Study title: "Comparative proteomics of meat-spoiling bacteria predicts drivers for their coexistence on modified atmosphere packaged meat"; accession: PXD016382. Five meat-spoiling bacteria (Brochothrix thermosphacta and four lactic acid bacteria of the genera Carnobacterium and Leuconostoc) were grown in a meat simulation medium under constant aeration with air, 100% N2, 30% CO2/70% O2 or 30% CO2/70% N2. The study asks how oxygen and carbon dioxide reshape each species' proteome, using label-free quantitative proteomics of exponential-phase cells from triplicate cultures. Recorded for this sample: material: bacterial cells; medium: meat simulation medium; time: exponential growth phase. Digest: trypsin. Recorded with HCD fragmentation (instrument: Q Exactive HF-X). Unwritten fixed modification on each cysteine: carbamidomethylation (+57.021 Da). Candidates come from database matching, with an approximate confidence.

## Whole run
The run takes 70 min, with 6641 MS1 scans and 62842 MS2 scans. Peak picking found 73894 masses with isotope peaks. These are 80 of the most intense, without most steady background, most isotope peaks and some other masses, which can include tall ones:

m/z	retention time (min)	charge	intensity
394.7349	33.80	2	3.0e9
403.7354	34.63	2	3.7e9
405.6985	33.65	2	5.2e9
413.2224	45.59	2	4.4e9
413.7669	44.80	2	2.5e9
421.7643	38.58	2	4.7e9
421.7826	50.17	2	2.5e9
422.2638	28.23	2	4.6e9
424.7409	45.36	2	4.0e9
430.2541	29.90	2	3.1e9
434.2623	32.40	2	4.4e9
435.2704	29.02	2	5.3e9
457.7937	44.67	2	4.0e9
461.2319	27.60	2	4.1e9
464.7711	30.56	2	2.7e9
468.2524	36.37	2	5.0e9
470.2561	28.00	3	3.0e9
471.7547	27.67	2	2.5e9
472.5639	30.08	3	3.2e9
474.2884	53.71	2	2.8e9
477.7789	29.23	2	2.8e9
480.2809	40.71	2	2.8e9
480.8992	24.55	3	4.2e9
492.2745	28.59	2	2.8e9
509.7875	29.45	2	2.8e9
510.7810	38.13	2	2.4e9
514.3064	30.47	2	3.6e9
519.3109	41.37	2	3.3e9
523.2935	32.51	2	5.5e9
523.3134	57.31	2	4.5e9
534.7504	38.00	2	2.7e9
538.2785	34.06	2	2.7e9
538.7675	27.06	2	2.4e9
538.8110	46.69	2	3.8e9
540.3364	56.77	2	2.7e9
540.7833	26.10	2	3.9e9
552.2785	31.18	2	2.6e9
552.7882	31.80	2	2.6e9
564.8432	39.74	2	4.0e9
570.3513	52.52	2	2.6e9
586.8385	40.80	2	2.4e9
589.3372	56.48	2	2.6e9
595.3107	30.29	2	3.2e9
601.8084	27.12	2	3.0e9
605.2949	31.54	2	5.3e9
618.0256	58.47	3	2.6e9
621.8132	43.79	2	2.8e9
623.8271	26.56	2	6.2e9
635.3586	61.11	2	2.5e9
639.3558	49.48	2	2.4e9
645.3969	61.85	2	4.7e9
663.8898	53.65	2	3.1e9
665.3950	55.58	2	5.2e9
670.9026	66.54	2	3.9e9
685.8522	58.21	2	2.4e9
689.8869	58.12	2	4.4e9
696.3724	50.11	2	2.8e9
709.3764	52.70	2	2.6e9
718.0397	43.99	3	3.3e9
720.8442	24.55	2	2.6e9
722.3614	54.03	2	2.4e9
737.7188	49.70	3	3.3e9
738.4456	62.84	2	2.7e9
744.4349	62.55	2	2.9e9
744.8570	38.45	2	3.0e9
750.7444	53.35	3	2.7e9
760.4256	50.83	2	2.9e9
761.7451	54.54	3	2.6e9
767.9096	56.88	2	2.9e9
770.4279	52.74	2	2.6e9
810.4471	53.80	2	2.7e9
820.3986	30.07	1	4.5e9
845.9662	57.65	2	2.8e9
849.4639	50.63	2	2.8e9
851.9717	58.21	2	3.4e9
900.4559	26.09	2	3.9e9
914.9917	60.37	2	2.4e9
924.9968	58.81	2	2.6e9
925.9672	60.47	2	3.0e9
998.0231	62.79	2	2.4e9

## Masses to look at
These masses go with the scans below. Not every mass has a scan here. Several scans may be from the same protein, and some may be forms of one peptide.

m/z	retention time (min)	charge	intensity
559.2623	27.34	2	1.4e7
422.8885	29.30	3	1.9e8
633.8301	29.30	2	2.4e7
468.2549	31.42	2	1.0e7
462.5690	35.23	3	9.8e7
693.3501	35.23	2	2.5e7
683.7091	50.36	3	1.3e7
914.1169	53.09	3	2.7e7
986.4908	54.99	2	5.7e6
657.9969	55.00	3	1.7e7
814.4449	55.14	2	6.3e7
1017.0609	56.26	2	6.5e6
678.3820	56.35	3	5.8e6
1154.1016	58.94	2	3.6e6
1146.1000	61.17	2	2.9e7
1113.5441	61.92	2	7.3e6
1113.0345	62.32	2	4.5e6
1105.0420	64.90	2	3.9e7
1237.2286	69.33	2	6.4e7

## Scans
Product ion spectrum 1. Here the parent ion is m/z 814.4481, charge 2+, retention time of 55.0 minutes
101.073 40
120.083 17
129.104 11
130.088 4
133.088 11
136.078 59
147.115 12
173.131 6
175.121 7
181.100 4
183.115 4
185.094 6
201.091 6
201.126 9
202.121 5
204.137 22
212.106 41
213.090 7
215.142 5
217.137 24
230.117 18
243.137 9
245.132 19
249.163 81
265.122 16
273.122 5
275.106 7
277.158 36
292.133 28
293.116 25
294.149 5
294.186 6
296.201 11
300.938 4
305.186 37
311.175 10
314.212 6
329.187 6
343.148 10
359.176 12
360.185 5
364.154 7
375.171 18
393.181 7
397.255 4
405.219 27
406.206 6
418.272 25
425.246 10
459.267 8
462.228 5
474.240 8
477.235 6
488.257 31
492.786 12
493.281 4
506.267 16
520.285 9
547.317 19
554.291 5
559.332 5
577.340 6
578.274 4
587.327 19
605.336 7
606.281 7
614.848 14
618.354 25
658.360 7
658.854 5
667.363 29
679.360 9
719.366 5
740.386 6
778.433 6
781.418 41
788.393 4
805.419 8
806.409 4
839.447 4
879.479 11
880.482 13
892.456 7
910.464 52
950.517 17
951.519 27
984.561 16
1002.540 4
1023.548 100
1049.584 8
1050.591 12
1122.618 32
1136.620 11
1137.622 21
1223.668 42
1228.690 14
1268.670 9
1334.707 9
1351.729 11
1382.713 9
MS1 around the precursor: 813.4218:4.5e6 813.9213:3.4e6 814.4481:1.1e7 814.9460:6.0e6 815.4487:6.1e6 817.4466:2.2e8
Top candidate: LYQTVLEYAELTGK (confidence 90%)
Ions assigned: y9 1023.55 | a2 249.16 | immonium Y 136.08 | y8 910.46 | y11 1223.67 | int. QT-H2O 212.11 | y7 781.42 | immonium Q 101.07 | y3 305.19 | b2 277.16 | y10 1122.62 | b4-H2O 488.26 | y12-H2O++ 667.36 | int. YQ 292.13 | b3 405.22 | int. EY 293.12 | y6 618.35 | y4 418.27 | y2 204.14 | y5 547.32 | b5-H2O 587.33 | int. YQT-H2O 375.17 | int. QT 230.12 | int. EY-CO 265.12 | b4 506.27 | y1 147.12 | y1-H2O 129.10 | y12 1351.73 | int. TVL-H2O 296.20 | int. QTV-H2O 311.18 | int. LE 243.14 | int. TV 201.13 | y12-NH3 1334.71 | int. EY-H2O 275.11 | y8-H2O 892.46 | int. YQT 393.18 | int. EYA 364.15 | b5 605.34 | int. LEY 406.21 | int. TV-CO 173.13 | int. QTV 329.19 | int. AE 201.09 | int. TVL 314.21 | a5 577.34 | int. LT 215.14 | int. QT-CO 202.12 | y1-NH3 130.09 | int. TV-H2O 183.12
Likely co-fragmented peptide: FPNMSVATVYNNLR, charge 2, m/z 813.42; its peaks: y1 175.12 | b2 245.13 | b3 359.18 | y5 679.36 | y6 778.43 | y7 879.48 | y8 950.52 | y9 1049.58 | y10 1136.62

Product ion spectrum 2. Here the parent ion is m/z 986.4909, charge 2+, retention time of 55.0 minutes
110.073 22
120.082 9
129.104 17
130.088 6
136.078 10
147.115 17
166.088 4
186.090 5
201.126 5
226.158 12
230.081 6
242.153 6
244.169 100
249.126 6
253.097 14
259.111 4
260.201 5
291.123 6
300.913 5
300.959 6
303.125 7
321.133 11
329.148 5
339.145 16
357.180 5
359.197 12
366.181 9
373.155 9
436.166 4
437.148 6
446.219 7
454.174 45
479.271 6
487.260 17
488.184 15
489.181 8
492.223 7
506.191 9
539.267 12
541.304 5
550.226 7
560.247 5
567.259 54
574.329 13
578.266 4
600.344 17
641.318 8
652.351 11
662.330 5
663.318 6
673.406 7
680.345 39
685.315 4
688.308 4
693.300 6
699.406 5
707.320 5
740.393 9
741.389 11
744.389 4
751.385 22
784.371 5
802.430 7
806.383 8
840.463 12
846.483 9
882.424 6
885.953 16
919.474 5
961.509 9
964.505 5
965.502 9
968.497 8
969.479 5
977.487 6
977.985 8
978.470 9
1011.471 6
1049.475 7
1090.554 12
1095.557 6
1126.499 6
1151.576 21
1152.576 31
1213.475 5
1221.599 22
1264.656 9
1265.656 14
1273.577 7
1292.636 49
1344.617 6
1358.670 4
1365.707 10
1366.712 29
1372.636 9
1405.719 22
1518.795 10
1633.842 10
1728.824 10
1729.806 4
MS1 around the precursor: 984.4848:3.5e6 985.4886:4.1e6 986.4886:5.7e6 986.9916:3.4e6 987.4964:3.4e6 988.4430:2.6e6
Top candidate: NSHDLIAMEDFVIQDPK (confidence 99%)
Ions assigned: y2 244.17 | b5 567.26 | y11 1292.64 | b4 454.17 | b6 680.35 | b7 751.39 | y10 1221.60 | immonium H 110.07 | y12 1405.72 | y1-H2O 129.10 | y1 147.12 | y5 600.34 | y4 487.26 | b3 339.15 | y15++ 885.95 | int. HD 253.10 | y3 359.20 | y9 1090.55 | y2-H2O 226.16 | a5 539.27 | b3-H2O 321.13 | a6 652.35 | y14 1633.84 | y13 1518.80 | b15 1728.82 | immonium F 120.08 | y8 961.51 | b12 1372.64 | int. HDL 366.18 | y7 846.48 | parent-NH3++ 977.99 | b11 1273.58 | int. HDLI 479.27 | y1-NH3 130.09 | b8 882.42 | b6-NH3 663.32 | b10 1126.50 | b4-NH3 437.15 | b9 1011.47 | parent-H2O++ 977.49 | int. IQ 242.15 | b6-H2O 662.33 | y6 699.41 | int. IQD 357.18 | b4-H2O 436.17

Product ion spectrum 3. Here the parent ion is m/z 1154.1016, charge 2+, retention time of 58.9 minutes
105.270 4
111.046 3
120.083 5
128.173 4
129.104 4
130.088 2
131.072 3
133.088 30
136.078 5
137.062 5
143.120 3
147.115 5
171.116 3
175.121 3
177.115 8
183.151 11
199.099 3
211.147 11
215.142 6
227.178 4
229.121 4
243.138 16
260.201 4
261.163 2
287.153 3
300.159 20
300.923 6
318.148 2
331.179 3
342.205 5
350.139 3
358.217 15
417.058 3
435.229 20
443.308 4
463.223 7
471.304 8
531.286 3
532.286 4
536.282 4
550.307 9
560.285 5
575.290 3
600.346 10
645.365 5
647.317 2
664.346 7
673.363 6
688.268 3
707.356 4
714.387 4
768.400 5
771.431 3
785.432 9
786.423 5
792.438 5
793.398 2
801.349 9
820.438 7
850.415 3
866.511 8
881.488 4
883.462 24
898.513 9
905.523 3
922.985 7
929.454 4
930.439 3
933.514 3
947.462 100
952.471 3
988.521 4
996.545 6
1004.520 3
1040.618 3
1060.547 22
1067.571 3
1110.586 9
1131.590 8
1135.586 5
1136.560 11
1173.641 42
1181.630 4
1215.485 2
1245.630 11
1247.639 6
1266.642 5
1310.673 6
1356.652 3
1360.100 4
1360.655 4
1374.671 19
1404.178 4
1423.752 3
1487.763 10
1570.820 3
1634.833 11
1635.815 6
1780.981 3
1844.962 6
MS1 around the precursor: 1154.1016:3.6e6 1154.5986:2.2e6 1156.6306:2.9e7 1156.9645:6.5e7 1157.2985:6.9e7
Top candidate: IEGYPIFIENALPGEQM(+15.99)EIK (confidence 99%)
Ions assigned: y8 947.46 | y8-CH4SO 883.46 | y9 1060.55 | b3 300.16 | a4 435.23 | y12 1374.67 | b2 243.14 | int. PIF 358.22 | int. PI-CO 183.15 | y14 1634.83 | int. PI 211.15 | y11 1245.63 | y5-CH4SO 600.35 | y13 1487.76 | y10 1131.59 | int. PIFI 471.30 | b4 463.22 | b7 820.44 | y5 664.35 | y16++ 922.99 | y12-CH4SO 1310.67 | y16 1844.96 | y9-CH4SO 996.55 | b11 1247.64 | a2 215.14 | b6 673.36 | a7 792.44 | y1 147.12 | b5 560.29 | immonium F 120.08 | a6 645.37 | immonium Y 136.08 | int. PIFIEN 714.39 | a5 532.29 | y1-H2O 129.10 | y4 536.28 | y8-H2O 929.45 | y11-CH4SO 1181.63 | y2 260.20 | int. EGY 350.14 | int. PGEQM(+15.99)E 688.27 | y17++ 1004.52 | b8 933.51 | a8 905.52 | y12-H2O 1356.65 | y7 850.42 | y13-CH4SO 1423.75 | y8-NH3 930.44 | y16-CH4SO 1780.98 | int. GYP 318.15 | int. IF 261.16 | y5-NH3 647.32 | y1-NH3 130.09

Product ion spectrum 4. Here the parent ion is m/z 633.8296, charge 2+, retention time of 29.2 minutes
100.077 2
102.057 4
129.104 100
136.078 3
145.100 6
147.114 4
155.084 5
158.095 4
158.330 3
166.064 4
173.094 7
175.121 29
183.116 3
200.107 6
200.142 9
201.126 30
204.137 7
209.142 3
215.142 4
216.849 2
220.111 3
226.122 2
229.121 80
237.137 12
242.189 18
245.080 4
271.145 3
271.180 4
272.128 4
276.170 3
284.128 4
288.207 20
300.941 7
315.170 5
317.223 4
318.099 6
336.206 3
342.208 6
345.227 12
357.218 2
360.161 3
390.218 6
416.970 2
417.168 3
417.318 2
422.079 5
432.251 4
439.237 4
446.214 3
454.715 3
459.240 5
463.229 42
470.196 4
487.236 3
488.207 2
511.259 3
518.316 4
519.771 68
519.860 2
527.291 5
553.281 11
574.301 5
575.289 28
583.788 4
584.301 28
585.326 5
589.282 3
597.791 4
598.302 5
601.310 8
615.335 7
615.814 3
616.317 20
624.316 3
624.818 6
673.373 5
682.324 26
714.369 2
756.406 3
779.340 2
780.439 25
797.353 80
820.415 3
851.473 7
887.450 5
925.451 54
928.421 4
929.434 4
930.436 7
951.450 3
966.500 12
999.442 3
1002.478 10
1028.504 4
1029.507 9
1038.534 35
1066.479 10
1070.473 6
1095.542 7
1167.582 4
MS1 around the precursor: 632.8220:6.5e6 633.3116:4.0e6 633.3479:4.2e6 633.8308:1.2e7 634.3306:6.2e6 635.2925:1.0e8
Top candidate: VEIKDENYTR (confidence 99%)
Ions assigned: y6 797.35 | b2 229.12 | y8++ 519.77 | y7 925.45 | y7++ 463.23 | y8 1038.53 | a2 201.13 | y1 175.12 | y9-H2O++ 575.29 | y5 682.32 | int. IK 242.19 | y4 553.28 | parent-H2O++ 624.82 | b3 342.21 | b5 585.33 | immonium E 102.06 | int. DE 245.08 | y1-NH3 158.10 | y3 439.24 | y9 1167.58 | y7-NH3++ 454.72 | y8-NH3++ 511.26 | immonium Y 136.08 | y2 276.17 | y6-H2O 779.34 | b6 714.37 | int. IKD 357.22

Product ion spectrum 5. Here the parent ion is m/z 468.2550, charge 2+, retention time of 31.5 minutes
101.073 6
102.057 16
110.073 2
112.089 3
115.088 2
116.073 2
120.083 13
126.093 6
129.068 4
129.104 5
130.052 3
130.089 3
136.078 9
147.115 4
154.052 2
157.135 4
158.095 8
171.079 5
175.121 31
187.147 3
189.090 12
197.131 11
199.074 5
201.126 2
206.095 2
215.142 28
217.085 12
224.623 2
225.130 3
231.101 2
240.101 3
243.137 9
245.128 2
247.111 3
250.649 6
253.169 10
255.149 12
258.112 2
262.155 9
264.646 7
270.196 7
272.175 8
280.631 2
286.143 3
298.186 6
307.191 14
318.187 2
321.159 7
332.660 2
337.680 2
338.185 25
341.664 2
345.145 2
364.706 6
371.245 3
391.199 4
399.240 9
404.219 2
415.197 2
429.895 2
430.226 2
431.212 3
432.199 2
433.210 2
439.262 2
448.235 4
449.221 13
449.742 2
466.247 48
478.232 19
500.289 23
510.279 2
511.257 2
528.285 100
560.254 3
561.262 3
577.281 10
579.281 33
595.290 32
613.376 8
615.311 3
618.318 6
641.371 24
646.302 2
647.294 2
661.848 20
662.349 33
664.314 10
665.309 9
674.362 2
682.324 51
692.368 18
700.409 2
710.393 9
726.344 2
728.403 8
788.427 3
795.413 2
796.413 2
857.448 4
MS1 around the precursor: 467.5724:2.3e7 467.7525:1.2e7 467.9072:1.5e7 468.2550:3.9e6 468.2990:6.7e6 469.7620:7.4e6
Top candidate: RLTSSQ(+0.98)SR (confidence 90%); alternatively ELLTSESR at M+1 (confidence 5%)
More than one peptide fits the precursor and some of the fragments.
Ions assigned, taking the likeliest candidate: b5-NH3 528.29 | y1 175.12 | y4 478.23 | b2-NH3 253.17 | y2 262.16 | y1-NH3 158.10 | b5-NH3++ 264.65 | b2 270.20 | y3 391.20 | b3 371.25 | immonium R-NH3 112.09 | b6 674.36 | y2-NH3 245.13 | b6++ 337.68

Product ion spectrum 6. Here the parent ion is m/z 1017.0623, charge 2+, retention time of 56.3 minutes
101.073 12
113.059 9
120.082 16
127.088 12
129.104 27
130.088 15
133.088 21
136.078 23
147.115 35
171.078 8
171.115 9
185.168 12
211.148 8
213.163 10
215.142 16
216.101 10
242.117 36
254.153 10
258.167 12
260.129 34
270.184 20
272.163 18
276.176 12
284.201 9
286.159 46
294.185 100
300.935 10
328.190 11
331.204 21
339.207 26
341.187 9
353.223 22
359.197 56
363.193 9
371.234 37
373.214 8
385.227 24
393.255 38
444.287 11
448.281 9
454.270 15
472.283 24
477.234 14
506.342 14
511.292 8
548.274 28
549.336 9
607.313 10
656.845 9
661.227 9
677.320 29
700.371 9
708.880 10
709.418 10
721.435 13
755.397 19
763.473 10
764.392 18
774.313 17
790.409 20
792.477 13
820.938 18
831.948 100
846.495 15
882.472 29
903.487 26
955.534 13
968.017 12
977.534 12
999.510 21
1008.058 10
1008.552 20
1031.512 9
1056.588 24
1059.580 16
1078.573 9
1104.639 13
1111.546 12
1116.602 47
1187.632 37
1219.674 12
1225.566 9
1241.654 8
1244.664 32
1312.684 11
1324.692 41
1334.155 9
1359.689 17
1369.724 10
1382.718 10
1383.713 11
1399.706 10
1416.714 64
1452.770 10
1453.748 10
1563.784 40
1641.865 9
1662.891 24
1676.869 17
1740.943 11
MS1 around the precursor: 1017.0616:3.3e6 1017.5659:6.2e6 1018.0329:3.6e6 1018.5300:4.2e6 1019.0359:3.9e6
Top candidate: VGITPLQHMTYASQLVFK (confidence 99%)
Ions assigned: y14++ 831.95 | y2 294.19 | y11 1324.69 | y3 393.26 | y10 1187.63 | b4 371.23 | y1 147.12 | y15++ 882.47 | a2 129.10 | int. PLQ 339.21 | y9 1056.59 | y14 1662.89 | immonium Y 136.08 | b4-H2O 353.22 | b3 270.18 | parent-NH3++ 1008.55 | b14-H2O++ 755.40 | b14++ 764.39 | b15++ 820.94 | int. GIT 272.16 | int. IT 215.14 | immonium F 120.08 | b8 846.50 | y1-NH3 130.09 | y4 506.34 | y6 721.44 | y7 792.48 | y8 955.53 | int. LV-CO 185.17 | b9 977.53 | y2-H2O 276.18 | immonium Q 101.07 | b12 1312.68 | b13 1399.71 | int. LV 213.16 | int. PLQHM 607.31 | int. SQ 216.10 | int. GIT-H2O 254.15 | parent-H2O++ 1008.06 | b13++ 700.37 | b10 1078.57 | int. GI 171.12 | b12++ 656.85 | b11 1241.65 | int. PL 211.15
Likely co-fragmented peptide: VWVIGVDRDQDAEGEYDGGNLTLTSTLK, charge 3, m/z 1017.85; its peaks: b2 286.16 | b3 385.23 | y4 448.28 | y5 549.34 | y11 1104.64 | y12 1219.67

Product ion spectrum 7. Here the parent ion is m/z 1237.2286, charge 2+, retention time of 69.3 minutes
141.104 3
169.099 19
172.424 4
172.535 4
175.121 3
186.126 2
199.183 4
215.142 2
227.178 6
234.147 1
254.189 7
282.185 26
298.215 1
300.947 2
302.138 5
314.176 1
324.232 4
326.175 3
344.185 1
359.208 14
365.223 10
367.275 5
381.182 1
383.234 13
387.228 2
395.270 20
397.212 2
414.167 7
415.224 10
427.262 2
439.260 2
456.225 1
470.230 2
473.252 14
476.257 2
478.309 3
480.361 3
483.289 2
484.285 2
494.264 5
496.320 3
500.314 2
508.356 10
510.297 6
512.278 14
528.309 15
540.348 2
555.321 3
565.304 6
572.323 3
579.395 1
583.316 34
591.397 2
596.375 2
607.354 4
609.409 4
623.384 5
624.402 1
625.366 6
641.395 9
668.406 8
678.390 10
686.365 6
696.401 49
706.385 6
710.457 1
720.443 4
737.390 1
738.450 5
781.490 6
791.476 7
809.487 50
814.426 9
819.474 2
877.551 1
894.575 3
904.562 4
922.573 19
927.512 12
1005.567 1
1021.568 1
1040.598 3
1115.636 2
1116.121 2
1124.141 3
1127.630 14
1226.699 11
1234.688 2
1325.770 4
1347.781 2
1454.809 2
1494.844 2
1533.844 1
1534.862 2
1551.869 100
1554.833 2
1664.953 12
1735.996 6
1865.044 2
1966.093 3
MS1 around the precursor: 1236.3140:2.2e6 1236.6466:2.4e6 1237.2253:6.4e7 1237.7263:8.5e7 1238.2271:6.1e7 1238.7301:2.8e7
Top candidate: ILPAITEALPEVVSIIQNVNPSR (confidence 90%)
Ions assigned: y14 1551.87 | b8 809.49 | int. PAITEA 583.32 | int. LPA 282.19 | b4 395.27 | int. PA 169.10 | b9 922.57 | y3 359.21 | y4 473.25 | y10 1127.63 | int. PAITE 512.28 | int. PAIT 383.23 | y8 927.51 | y15 1664.95 | y11 1226.70 | b5 508.36 | int. AITE 415.22 | y7 814.43 | b8-H2O 791.48 | y16 1736.00 | a8 781.49 | int. PEVVSI 625.37 | y6 686.37 | b2 227.18 | b7 738.45 | int. TEA 302.14 | a4 367.28 | a2 199.18 | b7-H2O 720.44 | b9-H2O 904.56 | y12 1325.77 | b6 609.41 | b3 324.23 | a5 480.36 | int. PA-CO 141.10 | y9 1040.60 | int. PEV 326.18 | y18 1966.09 | y21++ 1124.14 | y5 572.32 | a9 894.58 | y1 175.12 | y13 1454.81 | y17 1865.04 | int. LPEV 439.26 | b6-H2O 591.40 | int. IT 215.14 | int. EAL 314.18 | y14-H2O 1533.84 | int. ITE 344.19 | a7 710.46 | y4-NH3 456.23

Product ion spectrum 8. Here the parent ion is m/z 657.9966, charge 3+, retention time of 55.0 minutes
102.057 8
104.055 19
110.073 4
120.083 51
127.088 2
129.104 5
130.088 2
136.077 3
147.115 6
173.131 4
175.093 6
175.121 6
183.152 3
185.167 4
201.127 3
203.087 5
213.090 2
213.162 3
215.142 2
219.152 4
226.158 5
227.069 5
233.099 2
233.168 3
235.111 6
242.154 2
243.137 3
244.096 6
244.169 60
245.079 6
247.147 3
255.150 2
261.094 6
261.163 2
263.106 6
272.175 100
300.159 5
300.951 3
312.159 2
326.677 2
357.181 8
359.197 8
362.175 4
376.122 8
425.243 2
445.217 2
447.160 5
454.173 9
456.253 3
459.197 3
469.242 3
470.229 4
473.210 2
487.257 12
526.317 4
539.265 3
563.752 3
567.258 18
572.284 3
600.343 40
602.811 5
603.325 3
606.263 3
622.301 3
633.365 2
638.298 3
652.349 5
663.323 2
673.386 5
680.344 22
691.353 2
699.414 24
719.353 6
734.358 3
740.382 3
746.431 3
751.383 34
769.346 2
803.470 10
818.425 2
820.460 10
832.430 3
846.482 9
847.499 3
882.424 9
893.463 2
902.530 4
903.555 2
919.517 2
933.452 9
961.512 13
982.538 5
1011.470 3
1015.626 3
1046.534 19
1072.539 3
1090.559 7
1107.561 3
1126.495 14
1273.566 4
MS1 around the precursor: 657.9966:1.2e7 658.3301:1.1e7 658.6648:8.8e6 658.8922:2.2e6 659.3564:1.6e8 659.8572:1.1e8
The same neutral mass as scan 2, at another charge and at about the same time. Recurring here: scan 2's y2, y3, y4, y5, y6, y7, y8 and y9.
Top candidate: NSHDLIAMEDFVIQDPK (confidence 99%)
Ions assigned: y2 244.17 | immonium F 120.08 | y5 600.34 | b7 751.38 | y6 699.41 | b6 680.34 | immonium M 104.06 | b5 567.26 | b10 1126.50 | y8 961.51 | y4 487.26 | b8 882.42 | b4 454.17 | y7 846.48 | y3 359.20 | int. MED 376.12 | immonium E 102.06 | int. IQD 357.18 | y9 1090.56 | int. DF-CO 235.11 | int. QD 244.10 | int. DF 263.11 | int. ME 261.09 | int. AM-CO 175.09 | y1 147.12 | int. ED 245.08 | int. AM 203.09 | y1-H2O 129.10 | y2-H2O 226.16 | int. ED-H2O 227.07 | a6 652.35 | int. AMED 447.16 | int. DFV 362.18 | immonium H 110.07 | int. FV-CO 219.15 | y4-NH3 470.23 | int. VI-CO 185.17 | b11 1273.57 | a5 539.27 | b10++ 563.75 | b7-NH3 734.36 | y4-H2O 469.24 | int. VIQD 456.25 | int. VI 213.16 | y9-H2O 1072.54 | int. FV 247.15 | b9 1011.47 | int. IQ 242.15 | int. IAME 445.22 | int. DP 213.09 | int. ME-CO 233.10 | b6-NH3 663.32 | y1-NH3 130.09

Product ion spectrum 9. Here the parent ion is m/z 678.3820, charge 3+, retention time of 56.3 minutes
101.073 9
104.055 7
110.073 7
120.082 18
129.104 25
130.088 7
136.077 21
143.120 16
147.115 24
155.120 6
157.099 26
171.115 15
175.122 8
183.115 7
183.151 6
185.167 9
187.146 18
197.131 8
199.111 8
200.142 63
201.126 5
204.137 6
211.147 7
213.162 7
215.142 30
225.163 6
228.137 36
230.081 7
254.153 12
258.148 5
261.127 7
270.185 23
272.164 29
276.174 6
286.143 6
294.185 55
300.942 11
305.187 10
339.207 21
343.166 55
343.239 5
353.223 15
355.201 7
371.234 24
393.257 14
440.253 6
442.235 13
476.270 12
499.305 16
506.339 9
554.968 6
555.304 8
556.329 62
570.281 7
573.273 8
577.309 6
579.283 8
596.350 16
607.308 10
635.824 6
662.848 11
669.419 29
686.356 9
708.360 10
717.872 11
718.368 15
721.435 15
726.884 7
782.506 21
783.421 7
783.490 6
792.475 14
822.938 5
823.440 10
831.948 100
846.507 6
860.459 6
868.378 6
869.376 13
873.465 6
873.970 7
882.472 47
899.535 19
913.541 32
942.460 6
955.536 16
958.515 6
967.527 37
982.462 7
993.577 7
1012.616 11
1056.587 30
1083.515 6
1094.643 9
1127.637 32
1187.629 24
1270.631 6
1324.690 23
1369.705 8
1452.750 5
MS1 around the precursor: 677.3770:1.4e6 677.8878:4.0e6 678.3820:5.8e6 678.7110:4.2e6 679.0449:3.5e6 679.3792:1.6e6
The same neutral mass as scan 6, in a different charge state and at about the same time. Recurring here: scan 6's y6, y7, y8, y9, y10, y11, y14++ and y15++.
Top candidate: VGITPLQHMTYASQLVFK (confidence 90%)
Ions assigned: y14++ 831.95 | y2 294.19 | y15++ 882.47 | y17++ 967.53 | int. IT 215.14 | y9 1056.59 | int. GIT 272.16 | b2 157.10 | a2 129.10 | y1 147.12 | b4 371.23 | y10 1187.63 | y11 1324.69 | b3 270.19 | immonium Y 136.08 | int. PLQ 339.21 | immonium F 120.08 | int. IT-CO 187.15 | int. GI-CO 143.12 | y8 955.54 | b4-H2O 353.22 | y6 721.44 | int. GI 171.12 | y12-NH3++ 718.37 | y7 792.48 | y3 393.26 | int. PLQH 476.27 | int. GIT-H2O 254.15 | y11++ 662.85 | y12-H2O++ 717.87 | int. PLQHM 607.31 | y14-NH3++ 823.44 | int. PLQHMT 708.36 | int. LV-CO 185.17 | y4 506.34 | immonium Q 101.07 | int. TP 199.11 | y3++ 197.13 | int. PL 211.15 | y12++ 726.88 | y1-NH3 130.09 | y15-H2O++ iso1 873.97 | immonium H 110.07 | immonium M 104.06 | y13++ 783.42 | int. LV 213.16 | int. PL-CO 183.15 | y17-H2O++ 958.52 | y15-H2O++ 873.47 | y2-H2O 276.17 | int. TPLQ 440.25 | y12 1452.75 | y14-H2O++ 822.94 | a4 343.24
Likely co-fragmented peptide: NIDVMLLGPQVR, charge 2, m/z 677.89; its peaks: y1 175.12 | b2 228.14 | b3 343.17 | b4 442.24 | y4 499.31 | y5 556.33 | y8 913.54 | y9 1012.62 | y10 1127.64

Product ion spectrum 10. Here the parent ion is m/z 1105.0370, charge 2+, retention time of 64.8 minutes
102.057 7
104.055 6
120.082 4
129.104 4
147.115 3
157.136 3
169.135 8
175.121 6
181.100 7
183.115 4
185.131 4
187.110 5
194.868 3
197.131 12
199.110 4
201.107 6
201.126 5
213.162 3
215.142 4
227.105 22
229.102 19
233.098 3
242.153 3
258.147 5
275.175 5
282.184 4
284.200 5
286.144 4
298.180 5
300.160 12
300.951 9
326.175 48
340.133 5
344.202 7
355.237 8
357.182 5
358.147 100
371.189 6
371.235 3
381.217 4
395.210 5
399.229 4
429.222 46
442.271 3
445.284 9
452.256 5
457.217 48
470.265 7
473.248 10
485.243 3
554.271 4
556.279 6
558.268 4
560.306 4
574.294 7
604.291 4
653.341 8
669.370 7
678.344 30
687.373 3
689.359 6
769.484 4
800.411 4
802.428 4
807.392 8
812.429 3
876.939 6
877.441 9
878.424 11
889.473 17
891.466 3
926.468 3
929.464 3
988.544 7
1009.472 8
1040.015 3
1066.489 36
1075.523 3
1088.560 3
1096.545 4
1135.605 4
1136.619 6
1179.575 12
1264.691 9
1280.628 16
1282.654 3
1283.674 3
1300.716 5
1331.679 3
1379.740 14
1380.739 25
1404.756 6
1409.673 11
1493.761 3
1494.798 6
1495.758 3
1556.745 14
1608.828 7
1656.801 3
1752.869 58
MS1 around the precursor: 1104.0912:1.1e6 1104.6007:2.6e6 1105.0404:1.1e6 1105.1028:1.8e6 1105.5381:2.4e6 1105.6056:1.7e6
Top candidate: MPEVPVFETIGMAEPWGYR (confidence 99%)
Ions assigned: b3 358.15 | y15 1752.87 | b4 457.22 | int. PEV 326.18 | a4 429.22 | y9 1066.49 | y5 678.34 | int. PE 227.11 | b2 229.10 | y11 1280.63 | y13 1556.75 | int. VP 197.13 | y10 1179.58 | y12 1409.67 | y7 878.42 | int. PVFE 473.25 | y15++ iso1 877.44 | y6 807.39 | b6 653.34 | y8 1009.47 | int. VP-CO 169.14 | int. PVF 344.20 | int. PEVPVF 669.37 | int. PVFET 574.29 | immonium E 102.06 | y15++ 876.94 | a2 201.11 | y1 175.12 | immonium M 104.06 | b3-H2O 340.13 | y3 395.21 | b5 554.27 | int. PE-CO 199.11 | int. TI 215.14 | b7 800.41 | immonium F 120.08 | b8 929.46 | y16++ 926.47

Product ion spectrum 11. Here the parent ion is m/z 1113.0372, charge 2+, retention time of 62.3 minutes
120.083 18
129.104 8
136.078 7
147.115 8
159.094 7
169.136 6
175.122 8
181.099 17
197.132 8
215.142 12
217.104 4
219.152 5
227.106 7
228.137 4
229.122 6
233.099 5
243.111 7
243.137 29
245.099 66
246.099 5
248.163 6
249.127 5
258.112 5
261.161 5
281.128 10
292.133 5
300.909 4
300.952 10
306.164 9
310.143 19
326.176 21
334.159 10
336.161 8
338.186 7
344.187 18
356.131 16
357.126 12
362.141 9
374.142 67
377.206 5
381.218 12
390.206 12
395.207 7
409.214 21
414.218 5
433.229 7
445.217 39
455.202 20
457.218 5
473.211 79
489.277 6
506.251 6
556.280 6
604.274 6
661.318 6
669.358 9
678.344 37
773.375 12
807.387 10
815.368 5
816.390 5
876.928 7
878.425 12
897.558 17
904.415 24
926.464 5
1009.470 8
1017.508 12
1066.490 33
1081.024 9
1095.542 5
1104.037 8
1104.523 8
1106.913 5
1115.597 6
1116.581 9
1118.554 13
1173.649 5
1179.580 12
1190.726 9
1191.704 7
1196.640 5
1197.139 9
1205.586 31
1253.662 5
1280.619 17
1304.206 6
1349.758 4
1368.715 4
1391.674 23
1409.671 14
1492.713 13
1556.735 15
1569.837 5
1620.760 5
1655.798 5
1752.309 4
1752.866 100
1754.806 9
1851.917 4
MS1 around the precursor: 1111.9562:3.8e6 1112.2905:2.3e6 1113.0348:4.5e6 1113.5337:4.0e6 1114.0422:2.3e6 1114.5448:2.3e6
Against scan 10, this peptide measures about 16.00 Da heavier. Shared peaks include scan 10's y9, y10, y11, y12, y13, y15, y15++ and y16++. Shifted by that mass: scan 10's b2 to 245.10, b3 to 374.14, b4 to 473.21.
Top candidate: M(+15.99)PEVPVFETIGMAEPWGYR (confidence 99%)
Ions assigned: y15 1752.87 | b4 473.21 | b3 374.14 | b2 245.10 | a4 445.22 | y5 678.34 | y9 1066.49 | y12-H2O 1391.67 | int. PEV 326.18 | b4-CH4SO 409.21 | b4-H2O 455.20 | b3-CH4SO 310.14 | immonium F 120.08 | int. ETI 344.19 | y11 1280.62 | b2-CH4SO 181.10 | b3-H2O 356.13 | y13 1556.74 | y12 1409.67 | y7 878.43 | int. TI 215.14 | y10 1179.58 | y6 807.39 | parent-H2O++ 1104.04 | y1 175.12 | int. VP 197.13 | parent-NH3++ 1104.52 | y8 1009.47 | immonium Y 136.08 | int. PE 227.11 | y3 395.21 | immonium W 159.09 | y2 338.19 | y15++ 876.93 | int. VP-CO 169.14 | y5-NH3 661.32 | int. EV 229.12 | y16++ 926.46 | y14 1655.80 | y16 1851.92 | a2 217.10

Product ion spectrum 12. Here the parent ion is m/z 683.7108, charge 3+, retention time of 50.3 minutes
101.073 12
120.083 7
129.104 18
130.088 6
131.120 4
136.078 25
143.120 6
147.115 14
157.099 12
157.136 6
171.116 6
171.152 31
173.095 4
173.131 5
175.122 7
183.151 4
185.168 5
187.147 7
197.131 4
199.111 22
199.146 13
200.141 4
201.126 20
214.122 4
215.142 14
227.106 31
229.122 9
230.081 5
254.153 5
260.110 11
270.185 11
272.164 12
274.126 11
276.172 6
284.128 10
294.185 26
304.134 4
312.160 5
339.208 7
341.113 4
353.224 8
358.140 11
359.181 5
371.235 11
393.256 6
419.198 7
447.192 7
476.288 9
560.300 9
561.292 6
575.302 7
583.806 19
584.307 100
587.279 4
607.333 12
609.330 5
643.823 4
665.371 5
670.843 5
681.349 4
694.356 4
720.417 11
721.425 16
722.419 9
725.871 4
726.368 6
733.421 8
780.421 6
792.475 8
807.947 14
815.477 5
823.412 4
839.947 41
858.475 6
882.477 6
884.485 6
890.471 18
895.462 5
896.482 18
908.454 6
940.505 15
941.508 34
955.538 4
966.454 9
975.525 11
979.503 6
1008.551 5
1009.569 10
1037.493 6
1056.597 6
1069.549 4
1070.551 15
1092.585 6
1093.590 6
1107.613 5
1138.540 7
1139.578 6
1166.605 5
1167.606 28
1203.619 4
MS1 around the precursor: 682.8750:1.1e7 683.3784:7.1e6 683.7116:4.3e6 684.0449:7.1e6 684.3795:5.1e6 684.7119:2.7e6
Against scan 9, the neutral mass is about 15.99 Da heavier. The peaks in common include that scan's b4, y1, y2, y3, y3++, y7, y8 and y9. Shifted by that mass, divided by the ion's charge: scan 9's y10 to 1203.62, y11++ to 670.84, y14++ to 839.95, y15++ to 890.47, y17++ to 975.53.
Top candidate: VGITPLQHM(+15.99)TYASQLVFK (confidence 99%)
Ions assigned: y14++ 839.95 | y2 294.19 | immonium Y 136.08 | a2 129.10 | y15++ 890.47 | y1 147.12 | y14-CH4SO++ 807.95 | immonium Q 101.07 | b2 157.10 | int. GIT 272.16 | y17++ 975.53 | b4 371.24 | b3 270.19 | y7 792.48 | b4-H2O 353.22 | int. PLQ 339.21 | immonium F 120.08 | y3 393.26 | y15-CH4SO++ 858.48 | y1-NH3 130.09 | y9 1056.60 | y2-H2O 276.17 | y12-NH3++ 726.37 | y11++ 670.84 | int. GIT-H2O 254.15 | y8 955.54 | y3++ 197.13 | y12-H2O++ 725.87 | y10 1203.62

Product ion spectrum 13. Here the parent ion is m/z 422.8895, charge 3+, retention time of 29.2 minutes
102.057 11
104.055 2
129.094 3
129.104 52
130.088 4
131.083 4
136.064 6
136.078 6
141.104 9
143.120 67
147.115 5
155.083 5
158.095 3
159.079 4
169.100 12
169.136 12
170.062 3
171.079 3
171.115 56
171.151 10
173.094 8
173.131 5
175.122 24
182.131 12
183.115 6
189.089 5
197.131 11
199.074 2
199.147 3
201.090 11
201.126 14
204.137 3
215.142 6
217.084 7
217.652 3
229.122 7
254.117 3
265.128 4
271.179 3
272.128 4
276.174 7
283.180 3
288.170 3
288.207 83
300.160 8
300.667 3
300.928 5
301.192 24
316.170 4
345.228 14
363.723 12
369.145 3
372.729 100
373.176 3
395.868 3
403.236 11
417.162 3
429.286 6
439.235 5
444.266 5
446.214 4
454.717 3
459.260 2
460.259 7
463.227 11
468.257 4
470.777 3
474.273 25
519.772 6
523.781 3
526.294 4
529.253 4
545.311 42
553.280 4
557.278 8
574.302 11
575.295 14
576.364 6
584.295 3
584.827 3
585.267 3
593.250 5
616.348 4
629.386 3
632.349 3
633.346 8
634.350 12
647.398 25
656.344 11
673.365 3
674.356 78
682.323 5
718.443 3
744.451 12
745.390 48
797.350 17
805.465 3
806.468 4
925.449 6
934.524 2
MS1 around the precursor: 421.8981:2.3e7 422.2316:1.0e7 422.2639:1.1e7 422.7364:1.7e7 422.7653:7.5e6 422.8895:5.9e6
Same neutral mass as scan 4, at another charge and at about the same time. Shared peaks include that scan's y2, y3, y4, y5, y6, y7, y7++ and y8++.
Top candidate: VEIKDENYTR (confidence 90%)
Ions assigned: y1 175.12 | y6 797.35 | y9-H2O++ 575.30 | a2 201.13 | y7++ 463.23 | immonium E 102.06 | b2 229.12 | y2 276.17 | y7 925.45 | y8++ 519.77 | immonium Y 136.08 | y5 682.32 | y3 439.24 | y4 553.28 | y7-NH3++ 454.72 | y1-NH3 158.10 | y9++ 584.30
Likely co-fragmented peptide: VPAFKPGK, charge 2, m/z 422.26; its peaks: y1 147.12 | b2 197.13 | y2 204.14 | y3 301.19 | y4 429.29 | y6 647.40 | y7 744.45

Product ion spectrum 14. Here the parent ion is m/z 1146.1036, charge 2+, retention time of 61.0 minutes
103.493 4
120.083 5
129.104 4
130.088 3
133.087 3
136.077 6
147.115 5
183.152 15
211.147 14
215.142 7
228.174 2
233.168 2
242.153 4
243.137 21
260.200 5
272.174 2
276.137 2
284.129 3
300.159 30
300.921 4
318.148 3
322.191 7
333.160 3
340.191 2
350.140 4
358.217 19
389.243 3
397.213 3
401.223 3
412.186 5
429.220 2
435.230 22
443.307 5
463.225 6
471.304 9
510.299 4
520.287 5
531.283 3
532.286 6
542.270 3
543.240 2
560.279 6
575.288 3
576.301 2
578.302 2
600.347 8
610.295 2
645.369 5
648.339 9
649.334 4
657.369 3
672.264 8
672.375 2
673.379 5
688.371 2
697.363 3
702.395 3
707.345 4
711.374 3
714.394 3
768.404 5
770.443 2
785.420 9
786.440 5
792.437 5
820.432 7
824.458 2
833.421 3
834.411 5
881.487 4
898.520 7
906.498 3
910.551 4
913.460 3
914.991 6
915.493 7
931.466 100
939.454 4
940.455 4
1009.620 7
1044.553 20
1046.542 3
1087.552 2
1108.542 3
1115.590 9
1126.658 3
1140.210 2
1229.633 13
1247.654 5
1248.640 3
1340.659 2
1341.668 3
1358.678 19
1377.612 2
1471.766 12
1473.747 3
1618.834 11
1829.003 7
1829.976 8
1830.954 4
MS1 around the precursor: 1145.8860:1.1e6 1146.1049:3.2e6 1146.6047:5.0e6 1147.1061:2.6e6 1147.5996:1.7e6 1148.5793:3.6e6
Against scan 3, this peptide measures about 16.00 Da lighter. The peaks in common include scan 3's b2, b3, b4, b5, b7, b11, y1 and y2. Shifted by that mass: scan 3's y4 to 520.29, y7 to 834.41, y8 to 931.47, y9 to 1044.55, y10 to 1115.59.
Top candidate: IEGYPIFIENALPGEQMEIK (confidence 99%)
Ions assigned: y8 931.47 | b3 300.16 | a4 435.23 | b2 243.14 | y9 1044.55 | int. PIF 358.22 | y12 1358.68 | int. PI-CO 183.15 | int. PI 211.15 | y11 1229.63 | y13 1471.77 | y14 1618.83 | int. PIFI 471.30 | y10 1115.59 | int. PIFIE 600.35 | y16++ iso1 915.49 | b7 820.43 | a2 215.14 | immonium Y 136.08 | a5 532.29 | b5 560.28 | b4 463.23 | y16++ 914.99 | y2 260.20 | y1 147.12 | y4 520.29 | int. PGEQ 412.19 | immonium F 120.08 | y7 834.41 | b11 1247.65 | a7 792.44 | int. EGY 350.14 | y1-H2O 129.10 | int. PGE 284.13 | y8-H2O 913.46 | int. PIFIEN 714.39 | y12-H2O iso1 1341.67 | y3 389.24 | int. LPGE 397.21 | int. GYP 318.15 | y1-NH3 130.09 | b5-H2O 542.27 | y12-H2O 1340.66

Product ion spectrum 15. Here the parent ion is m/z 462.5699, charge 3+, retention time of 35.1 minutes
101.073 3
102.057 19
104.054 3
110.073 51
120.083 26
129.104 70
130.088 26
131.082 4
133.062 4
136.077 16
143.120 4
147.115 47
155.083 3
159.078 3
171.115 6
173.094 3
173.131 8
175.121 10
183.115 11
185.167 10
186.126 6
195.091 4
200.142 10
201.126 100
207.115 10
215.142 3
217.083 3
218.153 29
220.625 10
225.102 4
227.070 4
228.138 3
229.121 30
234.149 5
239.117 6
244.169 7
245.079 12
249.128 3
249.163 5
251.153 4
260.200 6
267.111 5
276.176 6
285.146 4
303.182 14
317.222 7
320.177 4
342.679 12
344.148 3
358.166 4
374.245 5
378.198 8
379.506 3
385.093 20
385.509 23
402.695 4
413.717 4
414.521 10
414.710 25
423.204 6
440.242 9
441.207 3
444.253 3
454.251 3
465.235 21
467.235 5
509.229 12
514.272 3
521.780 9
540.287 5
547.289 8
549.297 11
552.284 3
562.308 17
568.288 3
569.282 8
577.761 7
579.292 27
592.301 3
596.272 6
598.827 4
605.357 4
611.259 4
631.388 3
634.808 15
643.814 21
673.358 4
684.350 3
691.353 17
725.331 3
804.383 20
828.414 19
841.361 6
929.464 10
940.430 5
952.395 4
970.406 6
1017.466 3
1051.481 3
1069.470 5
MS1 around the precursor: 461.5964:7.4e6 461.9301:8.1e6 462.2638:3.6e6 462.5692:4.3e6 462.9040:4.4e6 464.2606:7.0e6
Top candidate: VEDLTHEGMGVAK (confidence 99%)
Ions assigned: a2 201.13 | y1-H2O 129.10 | immonium H 110.07 | y1 147.12 | b2 229.12 | y2 218.15 | y11++ 579.29 | y1-NH3 130.09 | y8++ 414.71 | y12++ 643.81 | y9++ 465.24 | immonium E 102.06 | y8 828.41 | y7 691.35 | y6 562.31 | y12-H2O++ 634.81 | int. ED 245.08 | y9 929.46 | y2-H2O 200.14 | y10++ 521.78 | y3 317.22 | int. TH 239.12 | int. VA 171.12 | b10 1069.47 | y4 374.25 | int. HE 267.11 | int. VA-CO 143.12 | int. ED-H2O 227.07 | int. EDL 358.17 | b3 344.15 | int. ED-CO 217.08 | immonium M 104.05 | int. LT 215.14 | b8++ 441.21 | int. GVA 228.14

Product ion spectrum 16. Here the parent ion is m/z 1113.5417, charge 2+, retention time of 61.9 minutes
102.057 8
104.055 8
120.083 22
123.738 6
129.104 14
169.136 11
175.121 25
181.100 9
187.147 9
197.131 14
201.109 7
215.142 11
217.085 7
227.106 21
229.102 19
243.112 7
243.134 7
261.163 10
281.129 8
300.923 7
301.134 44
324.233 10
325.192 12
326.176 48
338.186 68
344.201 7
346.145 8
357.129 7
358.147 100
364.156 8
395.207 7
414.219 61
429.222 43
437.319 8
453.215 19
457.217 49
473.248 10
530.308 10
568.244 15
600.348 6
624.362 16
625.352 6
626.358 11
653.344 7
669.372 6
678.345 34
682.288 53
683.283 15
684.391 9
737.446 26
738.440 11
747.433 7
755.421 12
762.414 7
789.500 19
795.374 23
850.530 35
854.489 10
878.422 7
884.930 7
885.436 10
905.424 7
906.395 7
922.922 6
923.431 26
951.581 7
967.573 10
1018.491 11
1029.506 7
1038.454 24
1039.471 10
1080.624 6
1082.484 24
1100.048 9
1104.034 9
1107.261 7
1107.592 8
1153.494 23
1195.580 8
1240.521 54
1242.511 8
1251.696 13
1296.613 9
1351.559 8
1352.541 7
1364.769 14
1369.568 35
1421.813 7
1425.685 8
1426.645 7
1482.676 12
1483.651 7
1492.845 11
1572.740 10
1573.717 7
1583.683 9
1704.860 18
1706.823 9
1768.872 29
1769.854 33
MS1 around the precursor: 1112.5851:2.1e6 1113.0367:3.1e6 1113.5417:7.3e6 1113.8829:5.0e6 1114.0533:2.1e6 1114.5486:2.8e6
Top candidate: MPEVPVFETIGM(+15.99)AEPWGYR at M+1 (confidence 99%)
Ions assigned: b3 358.15 | y2 338.19 | b4 457.22 | int. PEV 326.18 | a4 429.22 | y5 678.35 | y15 1768.87 | y1 175.12 | y9 1082.48 | immonium F 120.08 | b2 229.10 | y15-CH4SO 1704.86 | y9-CH4SO 1018.49 | y15++ iso1 885.44 | int. PVFE 473.25 | y13 1572.74 | y11 1296.61 | parent-H2O++ 1104.03 | immonium E 102.06 | immonium M 104.06 | y10 1195.58 | y12 1425.69 | y3 395.21 | y15++ 884.93 | int. PVF 344.20 | y7 878.42 | a2 201.11 | b6 653.34 | int. PEVPVF 669.37

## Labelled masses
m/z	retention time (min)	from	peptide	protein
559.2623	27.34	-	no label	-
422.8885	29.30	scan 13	VEIKDENYTR	rlmD
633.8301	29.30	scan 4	VEIKDENYTR	rlmD
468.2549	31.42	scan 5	RLTSSQ(+0.98)SR	rlmD
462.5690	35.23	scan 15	VEDLTHEGMGVAK	rlmD
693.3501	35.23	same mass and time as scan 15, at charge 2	VEDLTHEGMGVAK	rlmD
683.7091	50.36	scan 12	VGITPLQHM(+15.99)TYASQLVFK	rlmD
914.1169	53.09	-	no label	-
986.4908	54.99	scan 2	NSHDLIAMEDFVIQDPK	rlmD
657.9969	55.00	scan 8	NSHDLIAMEDFVIQDPK	rlmD
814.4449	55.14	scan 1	LYQTVLEYAELTGK	rlmD
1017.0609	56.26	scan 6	VGITPLQHMTYASQLVFK	rlmD
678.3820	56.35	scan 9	VGITPLQHMTYASQLVFK	rlmD
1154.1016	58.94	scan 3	IEGYPIFIENALPGEQM(+15.99)EIK	rlmD
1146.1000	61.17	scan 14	IEGYPIFIENALPGEQMEIK	rlmD
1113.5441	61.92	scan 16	MPEVPVFETIGM(+15.99)AEPWGYR at M+1	rlmD
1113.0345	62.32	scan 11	M(+15.99)PEVPVFETIGMAEPWGYR	rlmD
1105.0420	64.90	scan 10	MPEVPVFETIGMAEPWGYR	rlmD
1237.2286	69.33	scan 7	ILPAITEALPEVVSIIQNVNPSR	rlmD

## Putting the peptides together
- Scans 1, 2, 3, 4, 5, 6, 7, 8, 9, 10, 11, 12, 13, 14, 15 and 16: 9 peptides of 23S rRNA (Uracil(1939)-C(5))-methyltransferase RlmD (rlmD, A0AAW9JQC8). These scans cover residues 19-51, 67-102, 116-134, 156-172, 232-254 and 299-312 of its 458 residues.